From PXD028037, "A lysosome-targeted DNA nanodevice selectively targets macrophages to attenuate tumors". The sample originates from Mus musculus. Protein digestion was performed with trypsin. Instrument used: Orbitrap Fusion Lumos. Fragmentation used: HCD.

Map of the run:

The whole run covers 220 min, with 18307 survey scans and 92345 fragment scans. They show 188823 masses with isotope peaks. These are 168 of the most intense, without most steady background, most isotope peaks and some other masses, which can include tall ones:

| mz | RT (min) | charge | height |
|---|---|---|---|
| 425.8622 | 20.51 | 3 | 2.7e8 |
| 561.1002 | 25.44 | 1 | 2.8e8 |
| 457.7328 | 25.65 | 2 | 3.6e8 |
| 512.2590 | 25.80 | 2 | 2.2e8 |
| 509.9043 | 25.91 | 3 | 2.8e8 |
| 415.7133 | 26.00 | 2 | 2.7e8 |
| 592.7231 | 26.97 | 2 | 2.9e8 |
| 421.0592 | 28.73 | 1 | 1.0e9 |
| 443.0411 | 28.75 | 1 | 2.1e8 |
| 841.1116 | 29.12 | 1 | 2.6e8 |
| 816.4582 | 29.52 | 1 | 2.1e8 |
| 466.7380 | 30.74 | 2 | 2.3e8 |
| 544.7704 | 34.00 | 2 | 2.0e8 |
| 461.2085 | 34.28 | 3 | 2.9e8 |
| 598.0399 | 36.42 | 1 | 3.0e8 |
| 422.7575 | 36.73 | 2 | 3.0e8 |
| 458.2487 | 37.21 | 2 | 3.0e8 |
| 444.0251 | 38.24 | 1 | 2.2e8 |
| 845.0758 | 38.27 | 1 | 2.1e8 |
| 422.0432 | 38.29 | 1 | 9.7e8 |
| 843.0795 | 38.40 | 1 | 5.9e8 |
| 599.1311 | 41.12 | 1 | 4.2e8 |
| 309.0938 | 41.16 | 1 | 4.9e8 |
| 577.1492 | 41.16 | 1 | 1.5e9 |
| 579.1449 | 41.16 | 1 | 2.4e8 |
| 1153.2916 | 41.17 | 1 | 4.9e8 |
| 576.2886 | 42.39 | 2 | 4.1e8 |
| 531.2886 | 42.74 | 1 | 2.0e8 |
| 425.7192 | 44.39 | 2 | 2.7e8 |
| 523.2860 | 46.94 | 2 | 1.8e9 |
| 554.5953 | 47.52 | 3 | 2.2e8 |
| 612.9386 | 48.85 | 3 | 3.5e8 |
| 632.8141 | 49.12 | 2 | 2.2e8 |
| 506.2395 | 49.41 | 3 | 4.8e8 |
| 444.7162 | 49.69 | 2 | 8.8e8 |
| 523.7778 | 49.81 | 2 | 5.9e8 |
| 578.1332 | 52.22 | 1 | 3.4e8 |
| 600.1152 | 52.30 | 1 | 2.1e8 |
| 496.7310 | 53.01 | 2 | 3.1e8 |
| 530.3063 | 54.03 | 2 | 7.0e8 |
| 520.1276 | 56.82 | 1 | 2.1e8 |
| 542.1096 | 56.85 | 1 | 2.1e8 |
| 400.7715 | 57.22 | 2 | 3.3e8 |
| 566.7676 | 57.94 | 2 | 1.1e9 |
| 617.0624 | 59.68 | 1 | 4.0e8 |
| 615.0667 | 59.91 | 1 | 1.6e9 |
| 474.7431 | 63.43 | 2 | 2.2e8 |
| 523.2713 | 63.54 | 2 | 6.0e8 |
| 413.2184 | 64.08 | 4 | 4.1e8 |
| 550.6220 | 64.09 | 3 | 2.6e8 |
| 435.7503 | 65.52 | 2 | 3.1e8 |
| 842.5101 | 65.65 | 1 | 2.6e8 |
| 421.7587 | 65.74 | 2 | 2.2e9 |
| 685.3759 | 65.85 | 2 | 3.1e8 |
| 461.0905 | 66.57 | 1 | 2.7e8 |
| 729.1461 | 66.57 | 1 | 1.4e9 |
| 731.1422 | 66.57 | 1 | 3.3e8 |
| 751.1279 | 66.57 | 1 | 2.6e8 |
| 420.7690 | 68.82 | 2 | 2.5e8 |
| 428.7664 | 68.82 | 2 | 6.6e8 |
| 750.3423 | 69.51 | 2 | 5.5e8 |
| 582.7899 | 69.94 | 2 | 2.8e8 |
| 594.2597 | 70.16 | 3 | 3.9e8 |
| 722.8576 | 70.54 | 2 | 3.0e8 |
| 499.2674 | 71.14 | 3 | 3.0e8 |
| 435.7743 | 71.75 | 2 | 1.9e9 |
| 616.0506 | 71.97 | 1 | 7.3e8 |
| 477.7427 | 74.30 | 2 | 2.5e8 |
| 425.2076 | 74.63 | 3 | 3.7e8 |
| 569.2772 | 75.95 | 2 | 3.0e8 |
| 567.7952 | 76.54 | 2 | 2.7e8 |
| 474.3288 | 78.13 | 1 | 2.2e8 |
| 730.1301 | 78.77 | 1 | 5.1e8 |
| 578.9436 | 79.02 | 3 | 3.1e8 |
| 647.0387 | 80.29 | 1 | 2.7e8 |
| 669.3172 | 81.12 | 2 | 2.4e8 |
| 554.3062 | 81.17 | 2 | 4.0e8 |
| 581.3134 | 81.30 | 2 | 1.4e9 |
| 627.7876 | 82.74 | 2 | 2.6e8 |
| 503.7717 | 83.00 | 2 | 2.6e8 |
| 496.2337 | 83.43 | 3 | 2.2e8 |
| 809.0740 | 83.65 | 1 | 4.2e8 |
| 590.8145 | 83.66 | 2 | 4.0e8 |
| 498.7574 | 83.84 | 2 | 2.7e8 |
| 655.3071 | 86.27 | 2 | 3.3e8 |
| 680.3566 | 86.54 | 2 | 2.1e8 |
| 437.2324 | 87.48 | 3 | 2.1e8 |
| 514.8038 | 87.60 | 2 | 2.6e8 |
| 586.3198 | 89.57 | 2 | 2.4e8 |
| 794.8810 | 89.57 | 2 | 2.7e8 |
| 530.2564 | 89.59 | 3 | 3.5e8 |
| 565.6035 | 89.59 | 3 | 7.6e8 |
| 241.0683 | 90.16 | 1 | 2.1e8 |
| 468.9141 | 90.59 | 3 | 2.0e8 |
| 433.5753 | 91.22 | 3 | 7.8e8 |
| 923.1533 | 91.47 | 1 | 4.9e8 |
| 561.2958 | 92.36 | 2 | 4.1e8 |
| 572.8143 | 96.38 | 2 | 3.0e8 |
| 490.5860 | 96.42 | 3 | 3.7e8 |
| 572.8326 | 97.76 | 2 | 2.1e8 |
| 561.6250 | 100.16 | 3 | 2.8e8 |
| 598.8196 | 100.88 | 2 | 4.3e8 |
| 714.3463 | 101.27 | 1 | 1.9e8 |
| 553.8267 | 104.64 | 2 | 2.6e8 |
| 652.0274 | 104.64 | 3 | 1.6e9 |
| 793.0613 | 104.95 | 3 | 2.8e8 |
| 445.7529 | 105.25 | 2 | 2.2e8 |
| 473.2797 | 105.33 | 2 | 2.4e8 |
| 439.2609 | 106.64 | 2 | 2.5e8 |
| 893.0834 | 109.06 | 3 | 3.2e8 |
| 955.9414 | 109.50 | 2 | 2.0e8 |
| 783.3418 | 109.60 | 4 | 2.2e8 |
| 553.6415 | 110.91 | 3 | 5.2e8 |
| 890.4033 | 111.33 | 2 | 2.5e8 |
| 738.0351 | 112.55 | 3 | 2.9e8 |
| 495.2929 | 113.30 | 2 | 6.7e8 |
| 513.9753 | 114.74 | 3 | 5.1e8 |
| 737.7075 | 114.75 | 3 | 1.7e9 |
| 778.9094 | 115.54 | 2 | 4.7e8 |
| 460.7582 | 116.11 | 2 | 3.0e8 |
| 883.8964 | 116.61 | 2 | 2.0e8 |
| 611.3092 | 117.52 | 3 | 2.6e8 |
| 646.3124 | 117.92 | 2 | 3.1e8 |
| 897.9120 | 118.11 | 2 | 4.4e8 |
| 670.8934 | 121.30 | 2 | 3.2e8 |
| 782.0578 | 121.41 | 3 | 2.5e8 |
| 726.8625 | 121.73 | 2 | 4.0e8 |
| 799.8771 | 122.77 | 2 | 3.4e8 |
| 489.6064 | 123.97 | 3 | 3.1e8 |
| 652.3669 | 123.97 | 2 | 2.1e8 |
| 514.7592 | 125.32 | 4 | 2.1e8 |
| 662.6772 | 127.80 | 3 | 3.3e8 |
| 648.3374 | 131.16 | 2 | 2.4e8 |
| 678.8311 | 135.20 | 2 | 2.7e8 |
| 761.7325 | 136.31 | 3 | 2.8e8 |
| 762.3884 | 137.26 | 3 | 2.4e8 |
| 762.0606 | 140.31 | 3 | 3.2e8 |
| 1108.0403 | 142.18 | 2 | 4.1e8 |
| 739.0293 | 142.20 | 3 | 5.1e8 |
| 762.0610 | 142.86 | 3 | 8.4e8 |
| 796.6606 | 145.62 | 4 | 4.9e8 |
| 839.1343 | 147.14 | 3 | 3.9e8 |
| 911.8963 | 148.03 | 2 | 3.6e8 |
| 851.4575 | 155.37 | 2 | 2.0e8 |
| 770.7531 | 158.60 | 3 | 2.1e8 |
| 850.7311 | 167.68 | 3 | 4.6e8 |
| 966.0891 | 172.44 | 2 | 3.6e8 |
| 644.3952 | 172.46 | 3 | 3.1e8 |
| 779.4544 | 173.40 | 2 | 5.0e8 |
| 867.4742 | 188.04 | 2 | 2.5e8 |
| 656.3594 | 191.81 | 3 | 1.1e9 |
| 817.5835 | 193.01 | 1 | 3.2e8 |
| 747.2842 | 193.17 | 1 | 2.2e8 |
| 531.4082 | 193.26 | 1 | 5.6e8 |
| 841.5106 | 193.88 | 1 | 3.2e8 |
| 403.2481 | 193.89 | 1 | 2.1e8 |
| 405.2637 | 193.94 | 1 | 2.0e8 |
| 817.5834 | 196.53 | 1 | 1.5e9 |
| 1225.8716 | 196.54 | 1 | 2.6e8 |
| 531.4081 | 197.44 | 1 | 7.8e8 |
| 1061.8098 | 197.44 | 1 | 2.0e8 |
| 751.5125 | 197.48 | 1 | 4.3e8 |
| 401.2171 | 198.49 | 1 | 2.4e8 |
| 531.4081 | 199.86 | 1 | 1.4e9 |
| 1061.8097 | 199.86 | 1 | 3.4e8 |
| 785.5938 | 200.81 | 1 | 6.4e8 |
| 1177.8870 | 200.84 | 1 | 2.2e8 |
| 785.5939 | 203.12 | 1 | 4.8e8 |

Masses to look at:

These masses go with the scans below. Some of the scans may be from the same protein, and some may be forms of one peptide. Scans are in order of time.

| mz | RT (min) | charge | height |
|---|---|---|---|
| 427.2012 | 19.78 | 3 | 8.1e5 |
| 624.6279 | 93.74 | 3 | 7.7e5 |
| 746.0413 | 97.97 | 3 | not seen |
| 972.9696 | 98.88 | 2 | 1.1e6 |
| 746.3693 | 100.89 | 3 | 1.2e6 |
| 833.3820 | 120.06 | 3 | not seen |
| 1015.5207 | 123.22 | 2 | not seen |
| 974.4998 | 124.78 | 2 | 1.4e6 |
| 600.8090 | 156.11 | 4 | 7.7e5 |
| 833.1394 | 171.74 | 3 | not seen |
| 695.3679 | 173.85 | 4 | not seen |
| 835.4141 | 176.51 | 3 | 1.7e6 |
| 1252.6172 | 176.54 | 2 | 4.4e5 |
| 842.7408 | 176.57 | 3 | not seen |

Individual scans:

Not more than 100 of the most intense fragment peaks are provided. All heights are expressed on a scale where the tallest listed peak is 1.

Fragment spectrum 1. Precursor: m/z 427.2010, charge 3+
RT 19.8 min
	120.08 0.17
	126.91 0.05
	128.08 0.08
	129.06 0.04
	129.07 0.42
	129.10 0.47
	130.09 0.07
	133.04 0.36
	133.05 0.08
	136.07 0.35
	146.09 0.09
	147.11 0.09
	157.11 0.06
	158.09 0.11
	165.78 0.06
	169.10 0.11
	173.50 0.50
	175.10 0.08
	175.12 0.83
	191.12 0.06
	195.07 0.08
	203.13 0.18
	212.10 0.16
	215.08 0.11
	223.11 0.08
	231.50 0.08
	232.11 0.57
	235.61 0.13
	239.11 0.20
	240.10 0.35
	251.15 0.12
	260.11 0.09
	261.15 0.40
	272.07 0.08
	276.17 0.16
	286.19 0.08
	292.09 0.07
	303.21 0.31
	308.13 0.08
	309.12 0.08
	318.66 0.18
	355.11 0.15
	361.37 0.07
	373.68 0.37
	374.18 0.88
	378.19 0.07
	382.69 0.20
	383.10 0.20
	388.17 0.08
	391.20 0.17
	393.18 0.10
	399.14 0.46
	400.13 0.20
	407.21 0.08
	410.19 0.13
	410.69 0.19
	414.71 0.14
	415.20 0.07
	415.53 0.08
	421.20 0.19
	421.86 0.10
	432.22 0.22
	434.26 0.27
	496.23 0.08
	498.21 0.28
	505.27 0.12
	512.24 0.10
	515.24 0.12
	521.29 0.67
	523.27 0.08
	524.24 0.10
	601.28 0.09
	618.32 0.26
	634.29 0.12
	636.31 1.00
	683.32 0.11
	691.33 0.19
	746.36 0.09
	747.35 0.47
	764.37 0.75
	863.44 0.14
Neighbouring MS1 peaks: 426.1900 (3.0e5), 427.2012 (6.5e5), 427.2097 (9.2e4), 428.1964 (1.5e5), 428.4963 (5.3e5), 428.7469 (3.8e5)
Proposed sequence: QQC[Carbamidomethyl]VQDSMKR
Posterior probability: 0.99
Runners-up: n/a
Source protein: E3 ubiquitin/ISG15 ligase TRIM25 (Trim25, Q61510)
Peak annotations:
ion	m/z
y1	175.12
y2	303.21
y3	434.26
y4	521.29
y4^2	261.15
y5	636.31
y5^2	318.66
y6	764.37
y6^2	382.69
y7	863.44
y7^2	432.22
y8^2	512.24
y1-18	157.11
y1-17	158.09
y2-17	286.19
y6-18	746.36
y6-17	747.35
y6-18^2	373.68
y6-17^2	374.18
b2-18	239.11
b2-17	240.10
b3-18	399.14
b3-17	400.13
b4-18	498.21
prec-18^3	421.20
int C[Carbamidomethyl]V-28	232.11
int C[Carbamidomethyl]V	260.11
int QC[Carbamidomethyl]V	388.17
Imm-C(cam)	133.04

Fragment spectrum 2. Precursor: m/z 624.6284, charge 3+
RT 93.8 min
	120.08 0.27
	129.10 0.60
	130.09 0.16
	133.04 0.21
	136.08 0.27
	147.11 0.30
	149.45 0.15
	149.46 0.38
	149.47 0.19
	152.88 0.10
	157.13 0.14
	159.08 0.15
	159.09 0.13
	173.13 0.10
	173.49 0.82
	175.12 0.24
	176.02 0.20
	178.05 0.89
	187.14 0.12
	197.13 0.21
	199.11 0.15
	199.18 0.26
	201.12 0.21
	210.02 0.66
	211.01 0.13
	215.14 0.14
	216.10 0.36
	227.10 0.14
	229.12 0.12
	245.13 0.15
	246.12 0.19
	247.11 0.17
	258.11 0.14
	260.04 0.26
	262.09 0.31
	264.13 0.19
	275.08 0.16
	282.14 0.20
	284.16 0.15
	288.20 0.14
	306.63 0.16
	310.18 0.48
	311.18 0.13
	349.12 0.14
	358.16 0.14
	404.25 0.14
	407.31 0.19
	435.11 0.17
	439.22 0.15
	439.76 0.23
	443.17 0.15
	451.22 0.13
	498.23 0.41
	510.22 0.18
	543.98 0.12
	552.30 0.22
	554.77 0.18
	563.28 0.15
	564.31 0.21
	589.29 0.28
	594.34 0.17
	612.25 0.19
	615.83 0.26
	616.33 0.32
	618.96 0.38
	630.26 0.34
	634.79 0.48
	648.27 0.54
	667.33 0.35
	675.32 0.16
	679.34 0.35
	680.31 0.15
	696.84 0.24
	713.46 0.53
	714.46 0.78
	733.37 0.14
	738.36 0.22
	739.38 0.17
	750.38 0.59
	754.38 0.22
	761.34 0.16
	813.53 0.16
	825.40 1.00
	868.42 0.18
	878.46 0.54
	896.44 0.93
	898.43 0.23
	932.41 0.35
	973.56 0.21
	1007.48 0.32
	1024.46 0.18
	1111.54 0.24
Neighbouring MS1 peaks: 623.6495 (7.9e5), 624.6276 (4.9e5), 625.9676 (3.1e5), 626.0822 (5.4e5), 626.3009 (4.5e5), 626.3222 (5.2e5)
Proposed sequence: TC[Carbamidomethyl]SPTTLSQASADLEYK
Posterior probability: 0.99
Runners-up: n/a
Source protein: E3 ubiquitin/ISG15 ligase TRIM25 (Trim25, Q61510)
Peak annotations:
ion	m/z
y1	147.11
y2	310.18
y3	439.22
y4	552.30
y5	667.33
y6	738.36
y7	825.40
y8	896.44
y10	1111.54
b2	262.09
b3	349.12
b6	648.27
b7	761.34
y1-18	129.10
y1-17	130.09
y9-17	1007.48
b6-18	630.26
prec-17^3	618.96
int DLE	358.16
Imm-C(cam)	133.04
Imm-Y	136.08

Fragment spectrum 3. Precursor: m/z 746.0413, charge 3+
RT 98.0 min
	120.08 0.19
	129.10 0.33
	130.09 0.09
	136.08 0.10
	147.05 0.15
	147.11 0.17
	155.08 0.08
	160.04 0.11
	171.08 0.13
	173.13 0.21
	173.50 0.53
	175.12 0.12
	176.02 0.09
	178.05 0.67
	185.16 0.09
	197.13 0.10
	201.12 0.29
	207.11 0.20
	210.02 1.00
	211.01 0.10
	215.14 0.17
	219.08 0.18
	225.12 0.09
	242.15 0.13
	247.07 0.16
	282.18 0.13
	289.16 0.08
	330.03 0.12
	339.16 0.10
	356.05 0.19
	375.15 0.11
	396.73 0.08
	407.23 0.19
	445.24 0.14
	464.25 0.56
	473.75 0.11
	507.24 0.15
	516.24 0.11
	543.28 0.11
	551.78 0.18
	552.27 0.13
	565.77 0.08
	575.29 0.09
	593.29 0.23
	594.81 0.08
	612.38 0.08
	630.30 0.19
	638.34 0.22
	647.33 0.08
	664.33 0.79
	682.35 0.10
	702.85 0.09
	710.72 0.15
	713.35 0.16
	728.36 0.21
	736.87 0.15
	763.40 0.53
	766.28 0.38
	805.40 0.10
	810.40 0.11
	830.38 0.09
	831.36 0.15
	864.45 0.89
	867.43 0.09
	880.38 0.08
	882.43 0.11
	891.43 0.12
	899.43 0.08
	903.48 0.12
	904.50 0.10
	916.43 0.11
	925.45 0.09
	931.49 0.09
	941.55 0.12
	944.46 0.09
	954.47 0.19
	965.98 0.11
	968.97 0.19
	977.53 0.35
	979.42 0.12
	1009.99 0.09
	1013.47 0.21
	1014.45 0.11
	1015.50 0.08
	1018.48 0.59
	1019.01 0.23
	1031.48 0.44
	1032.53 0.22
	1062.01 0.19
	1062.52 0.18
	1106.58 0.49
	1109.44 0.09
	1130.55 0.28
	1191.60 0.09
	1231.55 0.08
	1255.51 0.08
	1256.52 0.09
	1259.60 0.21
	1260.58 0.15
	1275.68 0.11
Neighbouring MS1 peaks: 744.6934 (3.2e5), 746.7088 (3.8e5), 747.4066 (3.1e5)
Proposed sequence: LSVSGRDDNSVELTVAEGPYK
Posterior probability: 0.99
Runners-up: n/a
Source protein: Neutral alpha-glucosidase AB (Ganab, Q8BHN3)
Peak annotations:
ion	m/z
y1	147.11
y3	407.23
y4	464.25
y5	593.29
y6	664.33
y7	763.40
y8	864.45
y9	977.53
y10	1106.58
y17^2	925.45
y18^2	968.97
y19^2	1018.48
y20^2	1062.01
b2	201.12
b9	944.46
b10	1031.48
b10^2	516.24
b11	1130.55
b11^2	565.77
b12	1259.60
b12^2	630.30
y1-18	129.10
y1-17	130.09
y5-18	575.29
y11-17^2	594.81
y17-18^2	916.43
y19-17^2	1009.99
b3-18	282.18
b10-18	1013.47
b10-17	1014.45
b10-18^2	507.24
b14-18^2	728.36
a2	173.13
int GP	155.08
int LT-18	197.13
int LT	215.14
Imm-Y	136.08

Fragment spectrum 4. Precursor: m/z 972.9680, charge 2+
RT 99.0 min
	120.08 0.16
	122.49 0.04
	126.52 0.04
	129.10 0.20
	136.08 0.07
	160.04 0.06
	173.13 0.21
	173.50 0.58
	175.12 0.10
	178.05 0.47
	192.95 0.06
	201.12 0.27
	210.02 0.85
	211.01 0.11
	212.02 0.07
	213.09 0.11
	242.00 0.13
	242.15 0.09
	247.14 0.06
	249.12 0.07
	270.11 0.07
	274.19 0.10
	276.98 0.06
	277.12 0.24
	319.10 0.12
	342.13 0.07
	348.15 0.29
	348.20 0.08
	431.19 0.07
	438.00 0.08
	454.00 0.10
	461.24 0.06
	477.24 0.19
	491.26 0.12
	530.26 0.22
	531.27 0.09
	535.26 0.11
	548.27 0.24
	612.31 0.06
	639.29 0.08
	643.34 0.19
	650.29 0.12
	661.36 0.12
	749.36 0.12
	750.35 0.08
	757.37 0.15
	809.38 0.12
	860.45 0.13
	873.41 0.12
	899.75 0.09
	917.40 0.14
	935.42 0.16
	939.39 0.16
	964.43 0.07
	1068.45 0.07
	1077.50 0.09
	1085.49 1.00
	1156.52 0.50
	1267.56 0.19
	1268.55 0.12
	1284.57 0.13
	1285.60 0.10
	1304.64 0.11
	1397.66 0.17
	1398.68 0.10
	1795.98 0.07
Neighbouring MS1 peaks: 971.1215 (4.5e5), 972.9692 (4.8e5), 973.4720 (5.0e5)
Proposed sequence: TVFEALQAPAC[Carbamidomethyl]HENMVK
Posterior probability: 0.99
Runners-up: n/a
Source protein: AP-2 complex subunit alpha-1 (Ap2a1, P17426)
Peak annotations:
ion	m/z
y4	491.26
y6	757.37
y7	917.40
y9	1085.49
y10	1156.52
y11	1284.57
y12	1397.66
b2	201.12
b3	348.20
b4	477.24
b5	548.27
b6	661.36
b8	860.45
y1-18	129.10
y9-17	1068.45
y11-17	1267.56
b5-18	530.26
b6-18	643.34
a2	173.13
int LQ	242.15
int VF	247.14
int FE-28	249.12
int FE	277.12
int FEA	348.15
int FEAL	461.24
Imm-F	120.08

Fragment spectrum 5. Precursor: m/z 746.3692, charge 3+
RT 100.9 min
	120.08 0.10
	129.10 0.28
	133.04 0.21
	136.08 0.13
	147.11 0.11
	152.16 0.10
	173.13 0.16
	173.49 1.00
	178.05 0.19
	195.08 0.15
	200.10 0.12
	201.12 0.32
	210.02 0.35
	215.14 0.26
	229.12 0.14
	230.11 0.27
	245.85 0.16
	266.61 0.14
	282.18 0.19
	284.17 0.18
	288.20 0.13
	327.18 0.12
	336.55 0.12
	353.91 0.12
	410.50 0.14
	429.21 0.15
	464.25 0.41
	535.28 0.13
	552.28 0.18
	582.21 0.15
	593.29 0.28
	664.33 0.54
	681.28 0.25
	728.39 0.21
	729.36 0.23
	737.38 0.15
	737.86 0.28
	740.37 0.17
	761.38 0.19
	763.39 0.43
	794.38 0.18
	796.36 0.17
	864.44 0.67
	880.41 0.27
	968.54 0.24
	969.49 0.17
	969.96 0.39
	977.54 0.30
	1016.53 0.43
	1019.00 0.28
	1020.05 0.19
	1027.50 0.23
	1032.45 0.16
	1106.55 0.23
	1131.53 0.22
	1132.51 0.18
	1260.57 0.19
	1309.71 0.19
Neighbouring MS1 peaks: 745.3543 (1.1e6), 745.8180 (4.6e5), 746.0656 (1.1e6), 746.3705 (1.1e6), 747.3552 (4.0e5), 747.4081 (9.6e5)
Relative to scan 3, the neutral mass is about 0.98 Da heavier. Recurring here: that scan's y1, y4, y5, y6, y7, y8, y9 and y10. Shifted by that mass, divided by the ion's charge: scan 3's b10 to 1032.45, b11 to 1131.53, b12 to 1260.57, y19^2 to 1019.00.
Proposed sequence: LSVSGRDDN[Deamidated]SVELTVAEGPYK
Posterior probability: 0.90
Runners-up: n/a
Source protein: Neutral alpha-glucosidase AB (Ganab, Q8BHN3)
Peak annotations:
ion	m/z
y1	147.11
y4	464.25
y5	593.29
y6	664.33
y7	763.39
y8	864.44
y9	977.54
y10	1106.55
y19^2	1019.00
b2	201.12
b10	1032.45
b11	1131.53
b12	1260.57
b14^2	737.86
y1-18	129.10
b3-18	282.18
a2	173.13
prec-18^3	740.37
Imm-Y	136.08

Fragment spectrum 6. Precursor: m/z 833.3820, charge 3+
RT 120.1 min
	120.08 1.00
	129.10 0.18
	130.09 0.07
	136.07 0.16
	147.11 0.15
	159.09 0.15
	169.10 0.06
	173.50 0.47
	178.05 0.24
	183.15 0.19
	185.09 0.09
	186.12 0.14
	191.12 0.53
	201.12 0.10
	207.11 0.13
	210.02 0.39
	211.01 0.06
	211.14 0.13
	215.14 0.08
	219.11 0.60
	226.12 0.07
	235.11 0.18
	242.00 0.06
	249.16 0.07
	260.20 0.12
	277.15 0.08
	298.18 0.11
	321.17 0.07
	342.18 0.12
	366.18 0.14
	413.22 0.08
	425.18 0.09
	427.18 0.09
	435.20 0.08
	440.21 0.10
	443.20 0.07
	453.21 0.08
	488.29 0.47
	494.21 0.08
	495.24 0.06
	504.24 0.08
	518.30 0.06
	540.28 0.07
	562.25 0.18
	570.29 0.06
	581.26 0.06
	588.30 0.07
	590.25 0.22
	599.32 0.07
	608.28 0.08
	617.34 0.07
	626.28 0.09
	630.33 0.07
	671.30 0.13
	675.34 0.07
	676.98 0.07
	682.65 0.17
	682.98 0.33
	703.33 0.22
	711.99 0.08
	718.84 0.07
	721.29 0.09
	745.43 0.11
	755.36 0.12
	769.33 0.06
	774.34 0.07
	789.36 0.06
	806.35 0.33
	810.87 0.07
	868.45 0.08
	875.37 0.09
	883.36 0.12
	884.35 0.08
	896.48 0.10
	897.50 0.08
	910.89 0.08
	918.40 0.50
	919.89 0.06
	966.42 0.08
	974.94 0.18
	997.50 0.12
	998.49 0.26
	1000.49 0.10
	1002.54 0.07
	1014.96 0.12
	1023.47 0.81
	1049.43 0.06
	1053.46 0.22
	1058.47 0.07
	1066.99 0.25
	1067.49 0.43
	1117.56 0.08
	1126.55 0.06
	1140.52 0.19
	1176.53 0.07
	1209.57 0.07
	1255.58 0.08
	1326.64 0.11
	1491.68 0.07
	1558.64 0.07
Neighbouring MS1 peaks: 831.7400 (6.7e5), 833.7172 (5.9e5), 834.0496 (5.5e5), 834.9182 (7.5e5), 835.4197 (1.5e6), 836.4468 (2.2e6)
Proposed sequence: FAFSPLSEEDEEDEQKEPMLK
Posterior probability: 0.99
Runners-up: n/a
Source protein: Transmembrane protein 87A (Tmem87a, Q8BXN9)
Peak annotations:
ion	m/z
y1	147.11
y2	260.20
y4	488.29
y5	617.34
y6	745.43
y8	1002.54
y9	1117.56
y15^2	918.40
y16^2	974.94
y17^2	1023.47
y18^2	1066.99
y19^2	1140.52
b2	219.11
b3	366.18
b4	453.21
b20^2	1176.53
y1-18	129.10
y1-17	130.09
y5-18	599.32
y16-17^2	966.42
y17-17^2	1014.96
y18-17^2	1058.47
b4-18	435.20
a2	191.12
int SPL	298.18
Imm-F	120.08
y18^2 M+1	1067.49

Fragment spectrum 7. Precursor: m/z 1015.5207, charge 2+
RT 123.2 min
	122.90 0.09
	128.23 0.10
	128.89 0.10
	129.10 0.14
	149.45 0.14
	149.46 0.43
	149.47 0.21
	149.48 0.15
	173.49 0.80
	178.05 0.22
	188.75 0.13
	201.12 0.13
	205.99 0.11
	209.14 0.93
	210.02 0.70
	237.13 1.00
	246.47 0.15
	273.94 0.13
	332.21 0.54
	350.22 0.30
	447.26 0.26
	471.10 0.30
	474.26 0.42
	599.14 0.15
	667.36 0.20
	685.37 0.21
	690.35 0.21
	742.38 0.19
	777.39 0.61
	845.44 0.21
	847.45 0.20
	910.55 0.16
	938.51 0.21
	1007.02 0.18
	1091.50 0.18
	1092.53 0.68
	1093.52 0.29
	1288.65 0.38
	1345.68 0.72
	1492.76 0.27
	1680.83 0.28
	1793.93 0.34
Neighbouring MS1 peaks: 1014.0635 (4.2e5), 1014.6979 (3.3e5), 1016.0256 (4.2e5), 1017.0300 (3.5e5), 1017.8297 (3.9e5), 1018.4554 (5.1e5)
Proposed sequence: HVLSTFGPVPEFSGATVER
Posterior probability: 0.90
Runners-up: n/a
Source protein: Lambda-crystallin homolog (Cryl1, Q99KP3)
Peak annotations:
ion	m/z
y10	1092.53
y12	1288.65
y13	1345.68
y14	1492.76
y16	1680.83
y17	1793.93
b2	237.13
b3	350.22
b6	685.37
b7	742.38
b9	938.51
b3-18	332.21
b6-18	667.36
a2	209.14
prec-17^2	1007.02
int LS	201.12

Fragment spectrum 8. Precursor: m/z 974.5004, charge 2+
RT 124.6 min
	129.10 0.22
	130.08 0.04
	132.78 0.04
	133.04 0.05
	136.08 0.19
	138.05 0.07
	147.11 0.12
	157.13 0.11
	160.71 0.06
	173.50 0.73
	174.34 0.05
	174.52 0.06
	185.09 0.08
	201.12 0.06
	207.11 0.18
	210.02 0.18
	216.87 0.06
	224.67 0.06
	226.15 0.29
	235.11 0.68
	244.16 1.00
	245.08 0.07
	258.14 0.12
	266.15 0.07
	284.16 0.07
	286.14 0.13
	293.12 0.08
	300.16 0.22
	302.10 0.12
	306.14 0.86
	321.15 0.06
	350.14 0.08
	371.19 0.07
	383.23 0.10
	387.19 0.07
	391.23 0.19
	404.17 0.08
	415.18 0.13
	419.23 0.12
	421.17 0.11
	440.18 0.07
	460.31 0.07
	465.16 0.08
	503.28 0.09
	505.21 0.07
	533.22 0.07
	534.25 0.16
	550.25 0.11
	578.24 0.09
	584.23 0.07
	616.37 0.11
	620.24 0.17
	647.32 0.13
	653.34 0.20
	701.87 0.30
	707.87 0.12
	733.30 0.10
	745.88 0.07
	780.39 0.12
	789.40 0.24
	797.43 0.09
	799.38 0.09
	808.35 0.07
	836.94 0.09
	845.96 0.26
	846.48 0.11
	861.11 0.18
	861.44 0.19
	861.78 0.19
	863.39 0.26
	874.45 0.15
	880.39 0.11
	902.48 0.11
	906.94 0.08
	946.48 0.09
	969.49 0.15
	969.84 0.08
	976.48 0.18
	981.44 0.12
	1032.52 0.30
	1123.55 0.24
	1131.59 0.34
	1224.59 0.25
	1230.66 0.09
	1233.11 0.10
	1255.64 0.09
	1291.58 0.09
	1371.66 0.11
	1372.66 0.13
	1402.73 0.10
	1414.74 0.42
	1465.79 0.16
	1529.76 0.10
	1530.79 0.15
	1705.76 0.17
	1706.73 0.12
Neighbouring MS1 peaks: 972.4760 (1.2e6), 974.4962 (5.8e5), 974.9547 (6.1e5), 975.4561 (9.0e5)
Proposed sequence: YAAIDPSVVSAEELEVQK
Posterior probability: 0.99
Runners-up: n/a
Source protein: Maspardin (Spg21, Q9CQC8)
Peak annotations:
ion	m/z
y1	147.11
y4	503.28
y5	616.37
y7	874.45
y9	1032.52
y10	1131.59
y11	1230.66
y13	1414.74
y13^2	707.87
y14	1529.76
b2	235.11
b3	306.14
b4	419.23
b5	534.25
y1-18	129.10
y1-17	130.08
y2-17	258.14
a2	207.11
a4	391.23
int PSV-18	266.15
int PSV	284.16
int AID	300.16
int AAID	371.19
int PSVV	383.23
Imm-Y	136.08

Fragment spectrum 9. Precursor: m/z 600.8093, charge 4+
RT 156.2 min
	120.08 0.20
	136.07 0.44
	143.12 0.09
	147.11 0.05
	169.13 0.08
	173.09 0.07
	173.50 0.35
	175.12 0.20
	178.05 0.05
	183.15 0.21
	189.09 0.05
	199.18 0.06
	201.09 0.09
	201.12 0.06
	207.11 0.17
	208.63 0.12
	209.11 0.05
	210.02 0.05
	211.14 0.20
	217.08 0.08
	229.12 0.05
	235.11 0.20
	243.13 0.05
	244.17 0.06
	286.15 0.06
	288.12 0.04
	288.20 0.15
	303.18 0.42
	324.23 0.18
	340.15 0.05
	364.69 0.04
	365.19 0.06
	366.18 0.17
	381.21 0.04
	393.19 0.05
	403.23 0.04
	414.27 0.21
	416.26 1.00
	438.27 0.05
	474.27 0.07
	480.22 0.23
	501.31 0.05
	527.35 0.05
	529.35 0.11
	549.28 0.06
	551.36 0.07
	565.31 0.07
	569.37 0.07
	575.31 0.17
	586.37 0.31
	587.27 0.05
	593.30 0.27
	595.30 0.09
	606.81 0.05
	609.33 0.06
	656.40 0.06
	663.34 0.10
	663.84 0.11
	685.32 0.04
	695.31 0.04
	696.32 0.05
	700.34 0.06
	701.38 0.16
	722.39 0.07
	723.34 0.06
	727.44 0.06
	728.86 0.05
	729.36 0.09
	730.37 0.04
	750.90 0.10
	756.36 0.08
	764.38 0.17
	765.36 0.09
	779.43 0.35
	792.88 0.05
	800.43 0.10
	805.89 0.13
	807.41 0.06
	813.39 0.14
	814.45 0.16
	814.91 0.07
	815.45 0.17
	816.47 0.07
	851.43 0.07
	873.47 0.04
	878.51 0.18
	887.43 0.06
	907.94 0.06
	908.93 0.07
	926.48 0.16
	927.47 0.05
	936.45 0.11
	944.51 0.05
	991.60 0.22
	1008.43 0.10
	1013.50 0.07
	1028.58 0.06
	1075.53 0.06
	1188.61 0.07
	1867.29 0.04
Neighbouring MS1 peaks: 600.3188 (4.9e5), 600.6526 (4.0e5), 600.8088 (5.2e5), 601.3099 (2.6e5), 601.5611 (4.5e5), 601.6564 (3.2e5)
Proposed sequence: DIHNIYGLYVHMATADGLIQR
Posterior probability: 0.99
Runners-up: n/a
Source protein: Neutral alpha-glucosidase AB (Ganab, Q8BHN3)
Peak annotations:
ion	m/z
y1	175.12
y2	303.18
y3	416.26
y3^2	208.63
y4	529.35
y5	586.37
y6	701.38
y8	873.47
y9	944.51
y11^2	606.81
b2	229.12
b3	366.18
b4	480.22
b5	593.30
b6	756.36
b7	813.39
b8	926.48
b10	1188.61
b11^2	663.34
b12^2	728.86
b13^2	764.38
b14^2	814.91
b16^2	907.94
b17^2	936.45
y2-17	286.15
y13-17^2	729.36
b14-18^2	805.89
a2	201.12
a5	565.31
int AT	173.09
int TAD	288.12
int HMA	340.15
int IHN	365.19
Imm-Y	136.07
b11^2 M+1	663.84
Further peaks fit a co-eluting peptide: SEGALELADVSAELPGLK, 3+, precursor 600.32. Ions: y1 147.11, b2 217.08, y4 414.27, y5 527.35, y6 656.40, y7 727.44

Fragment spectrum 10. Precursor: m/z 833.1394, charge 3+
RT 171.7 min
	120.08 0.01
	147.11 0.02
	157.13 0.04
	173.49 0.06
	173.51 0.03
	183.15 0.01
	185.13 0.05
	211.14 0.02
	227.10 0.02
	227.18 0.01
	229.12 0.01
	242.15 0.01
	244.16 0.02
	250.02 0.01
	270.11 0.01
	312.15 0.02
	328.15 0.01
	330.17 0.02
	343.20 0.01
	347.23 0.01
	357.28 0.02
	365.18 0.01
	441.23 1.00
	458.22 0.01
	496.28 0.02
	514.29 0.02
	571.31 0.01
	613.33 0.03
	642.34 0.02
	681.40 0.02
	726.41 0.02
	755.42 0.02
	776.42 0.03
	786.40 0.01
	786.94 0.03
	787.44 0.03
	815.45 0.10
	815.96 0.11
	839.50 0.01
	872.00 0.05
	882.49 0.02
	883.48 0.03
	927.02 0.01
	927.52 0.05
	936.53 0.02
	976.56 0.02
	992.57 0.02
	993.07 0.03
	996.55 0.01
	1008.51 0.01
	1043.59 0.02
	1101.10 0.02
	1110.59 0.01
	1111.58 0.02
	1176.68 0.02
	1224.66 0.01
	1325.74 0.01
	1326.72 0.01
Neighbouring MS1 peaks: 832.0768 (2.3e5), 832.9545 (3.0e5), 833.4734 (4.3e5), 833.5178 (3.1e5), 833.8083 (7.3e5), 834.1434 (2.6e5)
Proposed sequence: ALLDTLQLGPDALTVHLIHEVTK
Posterior probability: 0.99
Runners-up: n/a
Source protein: Neutral alpha-glucosidase AB (Ganab, Q8BHN3)
Peak annotations:
ion	m/z
y1	147.11
y3	347.23
y5	613.33
y6	726.41
y7	839.50
y8	976.56
y10	1176.68
y14^2	786.94
y15^2	815.45
y16^2	872.00
y18^2	992.57
b2	185.13
b5	514.29
y17-18^2	927.02
y17-17^2	927.52
b5-18	496.28
a2	157.13
int GPD	270.11
int LDT-18	312.15
int LDT	330.17
int DTLQ	458.22
y14^2 M+1	787.44
y15^2 M+1	815.96
y18^2 M+1	993.07

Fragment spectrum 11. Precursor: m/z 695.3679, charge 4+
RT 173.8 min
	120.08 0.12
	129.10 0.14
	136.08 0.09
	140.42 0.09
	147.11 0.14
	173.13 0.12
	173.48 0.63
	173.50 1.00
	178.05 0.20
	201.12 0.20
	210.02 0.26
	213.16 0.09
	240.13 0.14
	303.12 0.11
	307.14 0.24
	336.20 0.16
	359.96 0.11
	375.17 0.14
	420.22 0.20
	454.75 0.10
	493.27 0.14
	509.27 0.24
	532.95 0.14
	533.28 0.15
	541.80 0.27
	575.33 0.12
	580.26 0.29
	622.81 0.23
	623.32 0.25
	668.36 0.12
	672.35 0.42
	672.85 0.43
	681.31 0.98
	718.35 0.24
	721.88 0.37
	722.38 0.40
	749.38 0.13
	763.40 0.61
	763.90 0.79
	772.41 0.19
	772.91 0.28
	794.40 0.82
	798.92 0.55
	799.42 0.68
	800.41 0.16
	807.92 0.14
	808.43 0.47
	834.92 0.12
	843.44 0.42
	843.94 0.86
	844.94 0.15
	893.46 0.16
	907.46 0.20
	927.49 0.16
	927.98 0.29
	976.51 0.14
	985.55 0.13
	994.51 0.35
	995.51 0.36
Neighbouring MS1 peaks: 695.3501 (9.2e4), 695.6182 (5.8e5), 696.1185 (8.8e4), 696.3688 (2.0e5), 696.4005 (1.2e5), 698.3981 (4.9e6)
Proposed sequence: VVHLLNDQHMGVVTAAVSLITC[Carbamidomethyl]LC[Carbamidomethyl]K
Posterior probability: 0.99
Runners-up: n/a
Source protein: AP-2 complex subunit alpha-1 (Ap2a1, P17426)
Peak annotations:
ion	m/z
y1	147.11
y2	307.14
y3	420.22
y4	580.26
y5	681.31
y6	794.40
y7	907.46
y8	994.51
b3	336.20
b11^2	622.81
b12^2	672.35
b13^2	721.88
b14^2	772.41
b15^2	807.92
b16^2	843.44
y1-18	129.10
y8-18	976.51
b14-18^2	763.40
b14-17^2	763.90
b15-18^2	798.92
b15-17^2	799.42
b16-17^2	834.92
b18-18^2	927.49
b18-17^2	927.98
int VT-28	173.13
int VT	201.12
b11^2 M+1	623.32
b12^2 M+1	672.85
b13^2 M+1	722.38
b14^2 M+1	772.91
y8 M+1	995.51

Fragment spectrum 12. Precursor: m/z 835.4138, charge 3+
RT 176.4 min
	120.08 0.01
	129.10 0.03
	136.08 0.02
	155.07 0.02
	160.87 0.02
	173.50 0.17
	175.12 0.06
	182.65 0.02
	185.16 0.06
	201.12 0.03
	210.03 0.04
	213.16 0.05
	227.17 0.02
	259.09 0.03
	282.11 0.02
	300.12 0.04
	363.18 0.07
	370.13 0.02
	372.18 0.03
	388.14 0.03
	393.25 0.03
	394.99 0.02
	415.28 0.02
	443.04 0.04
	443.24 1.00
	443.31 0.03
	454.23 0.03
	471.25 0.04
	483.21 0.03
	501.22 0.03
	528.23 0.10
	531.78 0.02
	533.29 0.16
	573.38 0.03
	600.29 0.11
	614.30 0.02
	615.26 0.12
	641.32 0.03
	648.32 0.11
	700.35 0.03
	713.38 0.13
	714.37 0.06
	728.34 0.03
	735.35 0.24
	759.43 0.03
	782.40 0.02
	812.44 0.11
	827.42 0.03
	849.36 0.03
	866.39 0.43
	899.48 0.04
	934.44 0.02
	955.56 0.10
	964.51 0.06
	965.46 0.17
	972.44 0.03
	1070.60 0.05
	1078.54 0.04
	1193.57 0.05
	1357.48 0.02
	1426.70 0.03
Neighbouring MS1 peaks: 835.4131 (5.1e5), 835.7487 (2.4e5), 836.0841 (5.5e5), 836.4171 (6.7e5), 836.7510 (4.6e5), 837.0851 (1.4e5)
Proposed sequence: LVEEEIVSPSDLDLVMSDGLGMR
Posterior probability: 0.99
Runners-up: n/a
Source protein: Lambda-crystallin homolog (Cryl1, Q99KP3)
Peak annotations:
ion	m/z
y1	175.12
y3	363.18
y5	533.29
y6	648.32
y7	735.35
y8	866.39
y9	965.46
y10	1078.54
y11	1193.57
b2	213.16
b4	471.25
b5	600.29
b6	713.38
b7	812.44
b8	899.48
b13	1426.70
y8-17	849.36
a2	185.16
int EE	259.09
int EEE-18	370.13
int EEI	372.18
int EEE	388.14
int PSDLD	528.23
int PSDLDL	641.32

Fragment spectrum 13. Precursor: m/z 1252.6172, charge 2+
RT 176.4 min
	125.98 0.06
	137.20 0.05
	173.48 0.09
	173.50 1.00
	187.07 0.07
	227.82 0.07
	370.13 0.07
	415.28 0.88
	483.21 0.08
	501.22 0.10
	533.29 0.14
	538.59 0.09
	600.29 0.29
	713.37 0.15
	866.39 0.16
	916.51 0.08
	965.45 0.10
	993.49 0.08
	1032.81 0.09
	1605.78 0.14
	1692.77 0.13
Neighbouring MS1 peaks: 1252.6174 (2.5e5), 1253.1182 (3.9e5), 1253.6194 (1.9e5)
The same neutral mass as scan 12, at another charge and at about the same time. Recurring here: scan 12's b5, b6, y5, y8 and y9.
Proposed sequence: LVEEEIVSPSDLDLVMSDGLGMR
Posterior probability: 0.90
Runners-up: n/a
Source protein: Lambda-crystallin homolog (Cryl1, Q99KP3)
Peak annotations:
ion	m/z
y5	533.29
y8	866.39
y9	965.45
b5	600.29
b6	713.37
int EEEI	501.22

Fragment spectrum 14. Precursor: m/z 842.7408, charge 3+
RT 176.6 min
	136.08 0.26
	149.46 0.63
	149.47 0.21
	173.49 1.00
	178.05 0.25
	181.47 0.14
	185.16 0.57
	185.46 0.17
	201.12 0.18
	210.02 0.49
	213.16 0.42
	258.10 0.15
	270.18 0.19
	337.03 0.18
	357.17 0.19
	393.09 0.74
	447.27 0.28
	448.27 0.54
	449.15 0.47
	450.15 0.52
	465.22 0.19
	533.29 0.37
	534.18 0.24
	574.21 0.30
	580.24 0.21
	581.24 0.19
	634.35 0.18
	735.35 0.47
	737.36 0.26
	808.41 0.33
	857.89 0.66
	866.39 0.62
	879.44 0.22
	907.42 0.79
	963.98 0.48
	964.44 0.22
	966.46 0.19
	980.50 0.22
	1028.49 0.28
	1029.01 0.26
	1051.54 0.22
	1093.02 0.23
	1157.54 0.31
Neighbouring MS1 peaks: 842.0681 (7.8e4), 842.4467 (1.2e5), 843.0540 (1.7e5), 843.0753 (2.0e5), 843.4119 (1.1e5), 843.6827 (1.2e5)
Proposed sequence: LVEEEIVSPSDLDLVMSDGLGMR and a sodium ion in place of a proton (+21.982 Da), position not fixed by the fragments
Posterior probability: 0.40
Runners-up: n/a
Source protein: Lambda-crystallin homolog (Cryl1, Q99KP3), if the peptide is right
Peak annotations:
ion	m/z
y5	533.29
y7	735.35
y8	866.39
y16^2	857.89
y17^2	907.42
y18^2	963.98
y19^2	1028.49
y20^2	1093.02
y21^2	1157.54
b2	213.16
a2	185.16

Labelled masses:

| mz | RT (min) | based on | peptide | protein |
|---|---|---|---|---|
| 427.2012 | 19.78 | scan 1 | QQC[Carbamidomethyl]VQDSMKR | Trim25 |
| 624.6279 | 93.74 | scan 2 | TC[Carbamidomethyl]SPTTLSQASADLEYK | Trim25 |
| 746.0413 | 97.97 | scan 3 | LSVSGRDDNSVELTVAEGPYK | Ganab |
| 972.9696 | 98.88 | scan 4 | TVFEALQAPAC[Carbamidomethyl]HENMVK | Ap2a1 |
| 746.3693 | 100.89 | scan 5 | LSVSGRDDN[Deamidated]SVELTVAEGPYK | Ganab |
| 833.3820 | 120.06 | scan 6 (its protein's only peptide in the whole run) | FAFSPLSEEDEEDEQKEPMLK | Tmem87a (rests on one peptide) |
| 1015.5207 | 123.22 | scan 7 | HVLSTFGPVPEFSGATVER | Cryl1 |
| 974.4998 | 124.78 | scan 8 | YAAIDPSVVSAEELEVQK | Spg21 |
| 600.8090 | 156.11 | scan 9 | DIHNIYGLYVHMATADGLIQR | Ganab |
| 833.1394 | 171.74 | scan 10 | ALLDTLQLGPDALTVHLIHEVTK | Ganab |
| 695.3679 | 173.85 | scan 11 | VVHLLNDQHMGVVTAAVSLITC[Carbamidomethyl]LC[Carbamidomethyl]K | Ap2a1 |
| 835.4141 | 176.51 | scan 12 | LVEEEIVSPSDLDLVMSDGLGMR | Cryl1 |
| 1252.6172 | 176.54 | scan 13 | LVEEEIVSPSDLDLVMSDGLGMR | Cryl1 |
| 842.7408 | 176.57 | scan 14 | LVEEEIVSPSDLDLVMSDGLGMR with a sodium ion in place of a proton (+21.982 Da) (unlocalised) (only a guess) | Cryl1, if the peptide is right |

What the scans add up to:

- Scans 1 and 2: 2 peptides of E3 ubiquitin/ISG15 ligase TRIM25 (Trim25, Q61510). These scans cover residues 184-200 and 226-235 of its 634 residues.
- Scans 3, 5, 9 and 10: 3 peptides of Neutral alpha-glucosidase AB (Ganab, Q8BHN3). These scans cover residues 62-84, 128-148 and 570-590 of its 944 residues.
- Scans 4 and 11: 2 peptides of AP-2 complex subunit alpha-1 (Ap2a1, P17426). These scans cover residues 192-216 and 482-498 of its 977 residues.
- Scans 7, 12 and 13: 2 peptides of Lambda-crystallin homolog (Cryl1, Q99KP3). These scans cover residues 209-231 and 261-279 of its 319 residues. Scan 14 may belong here too.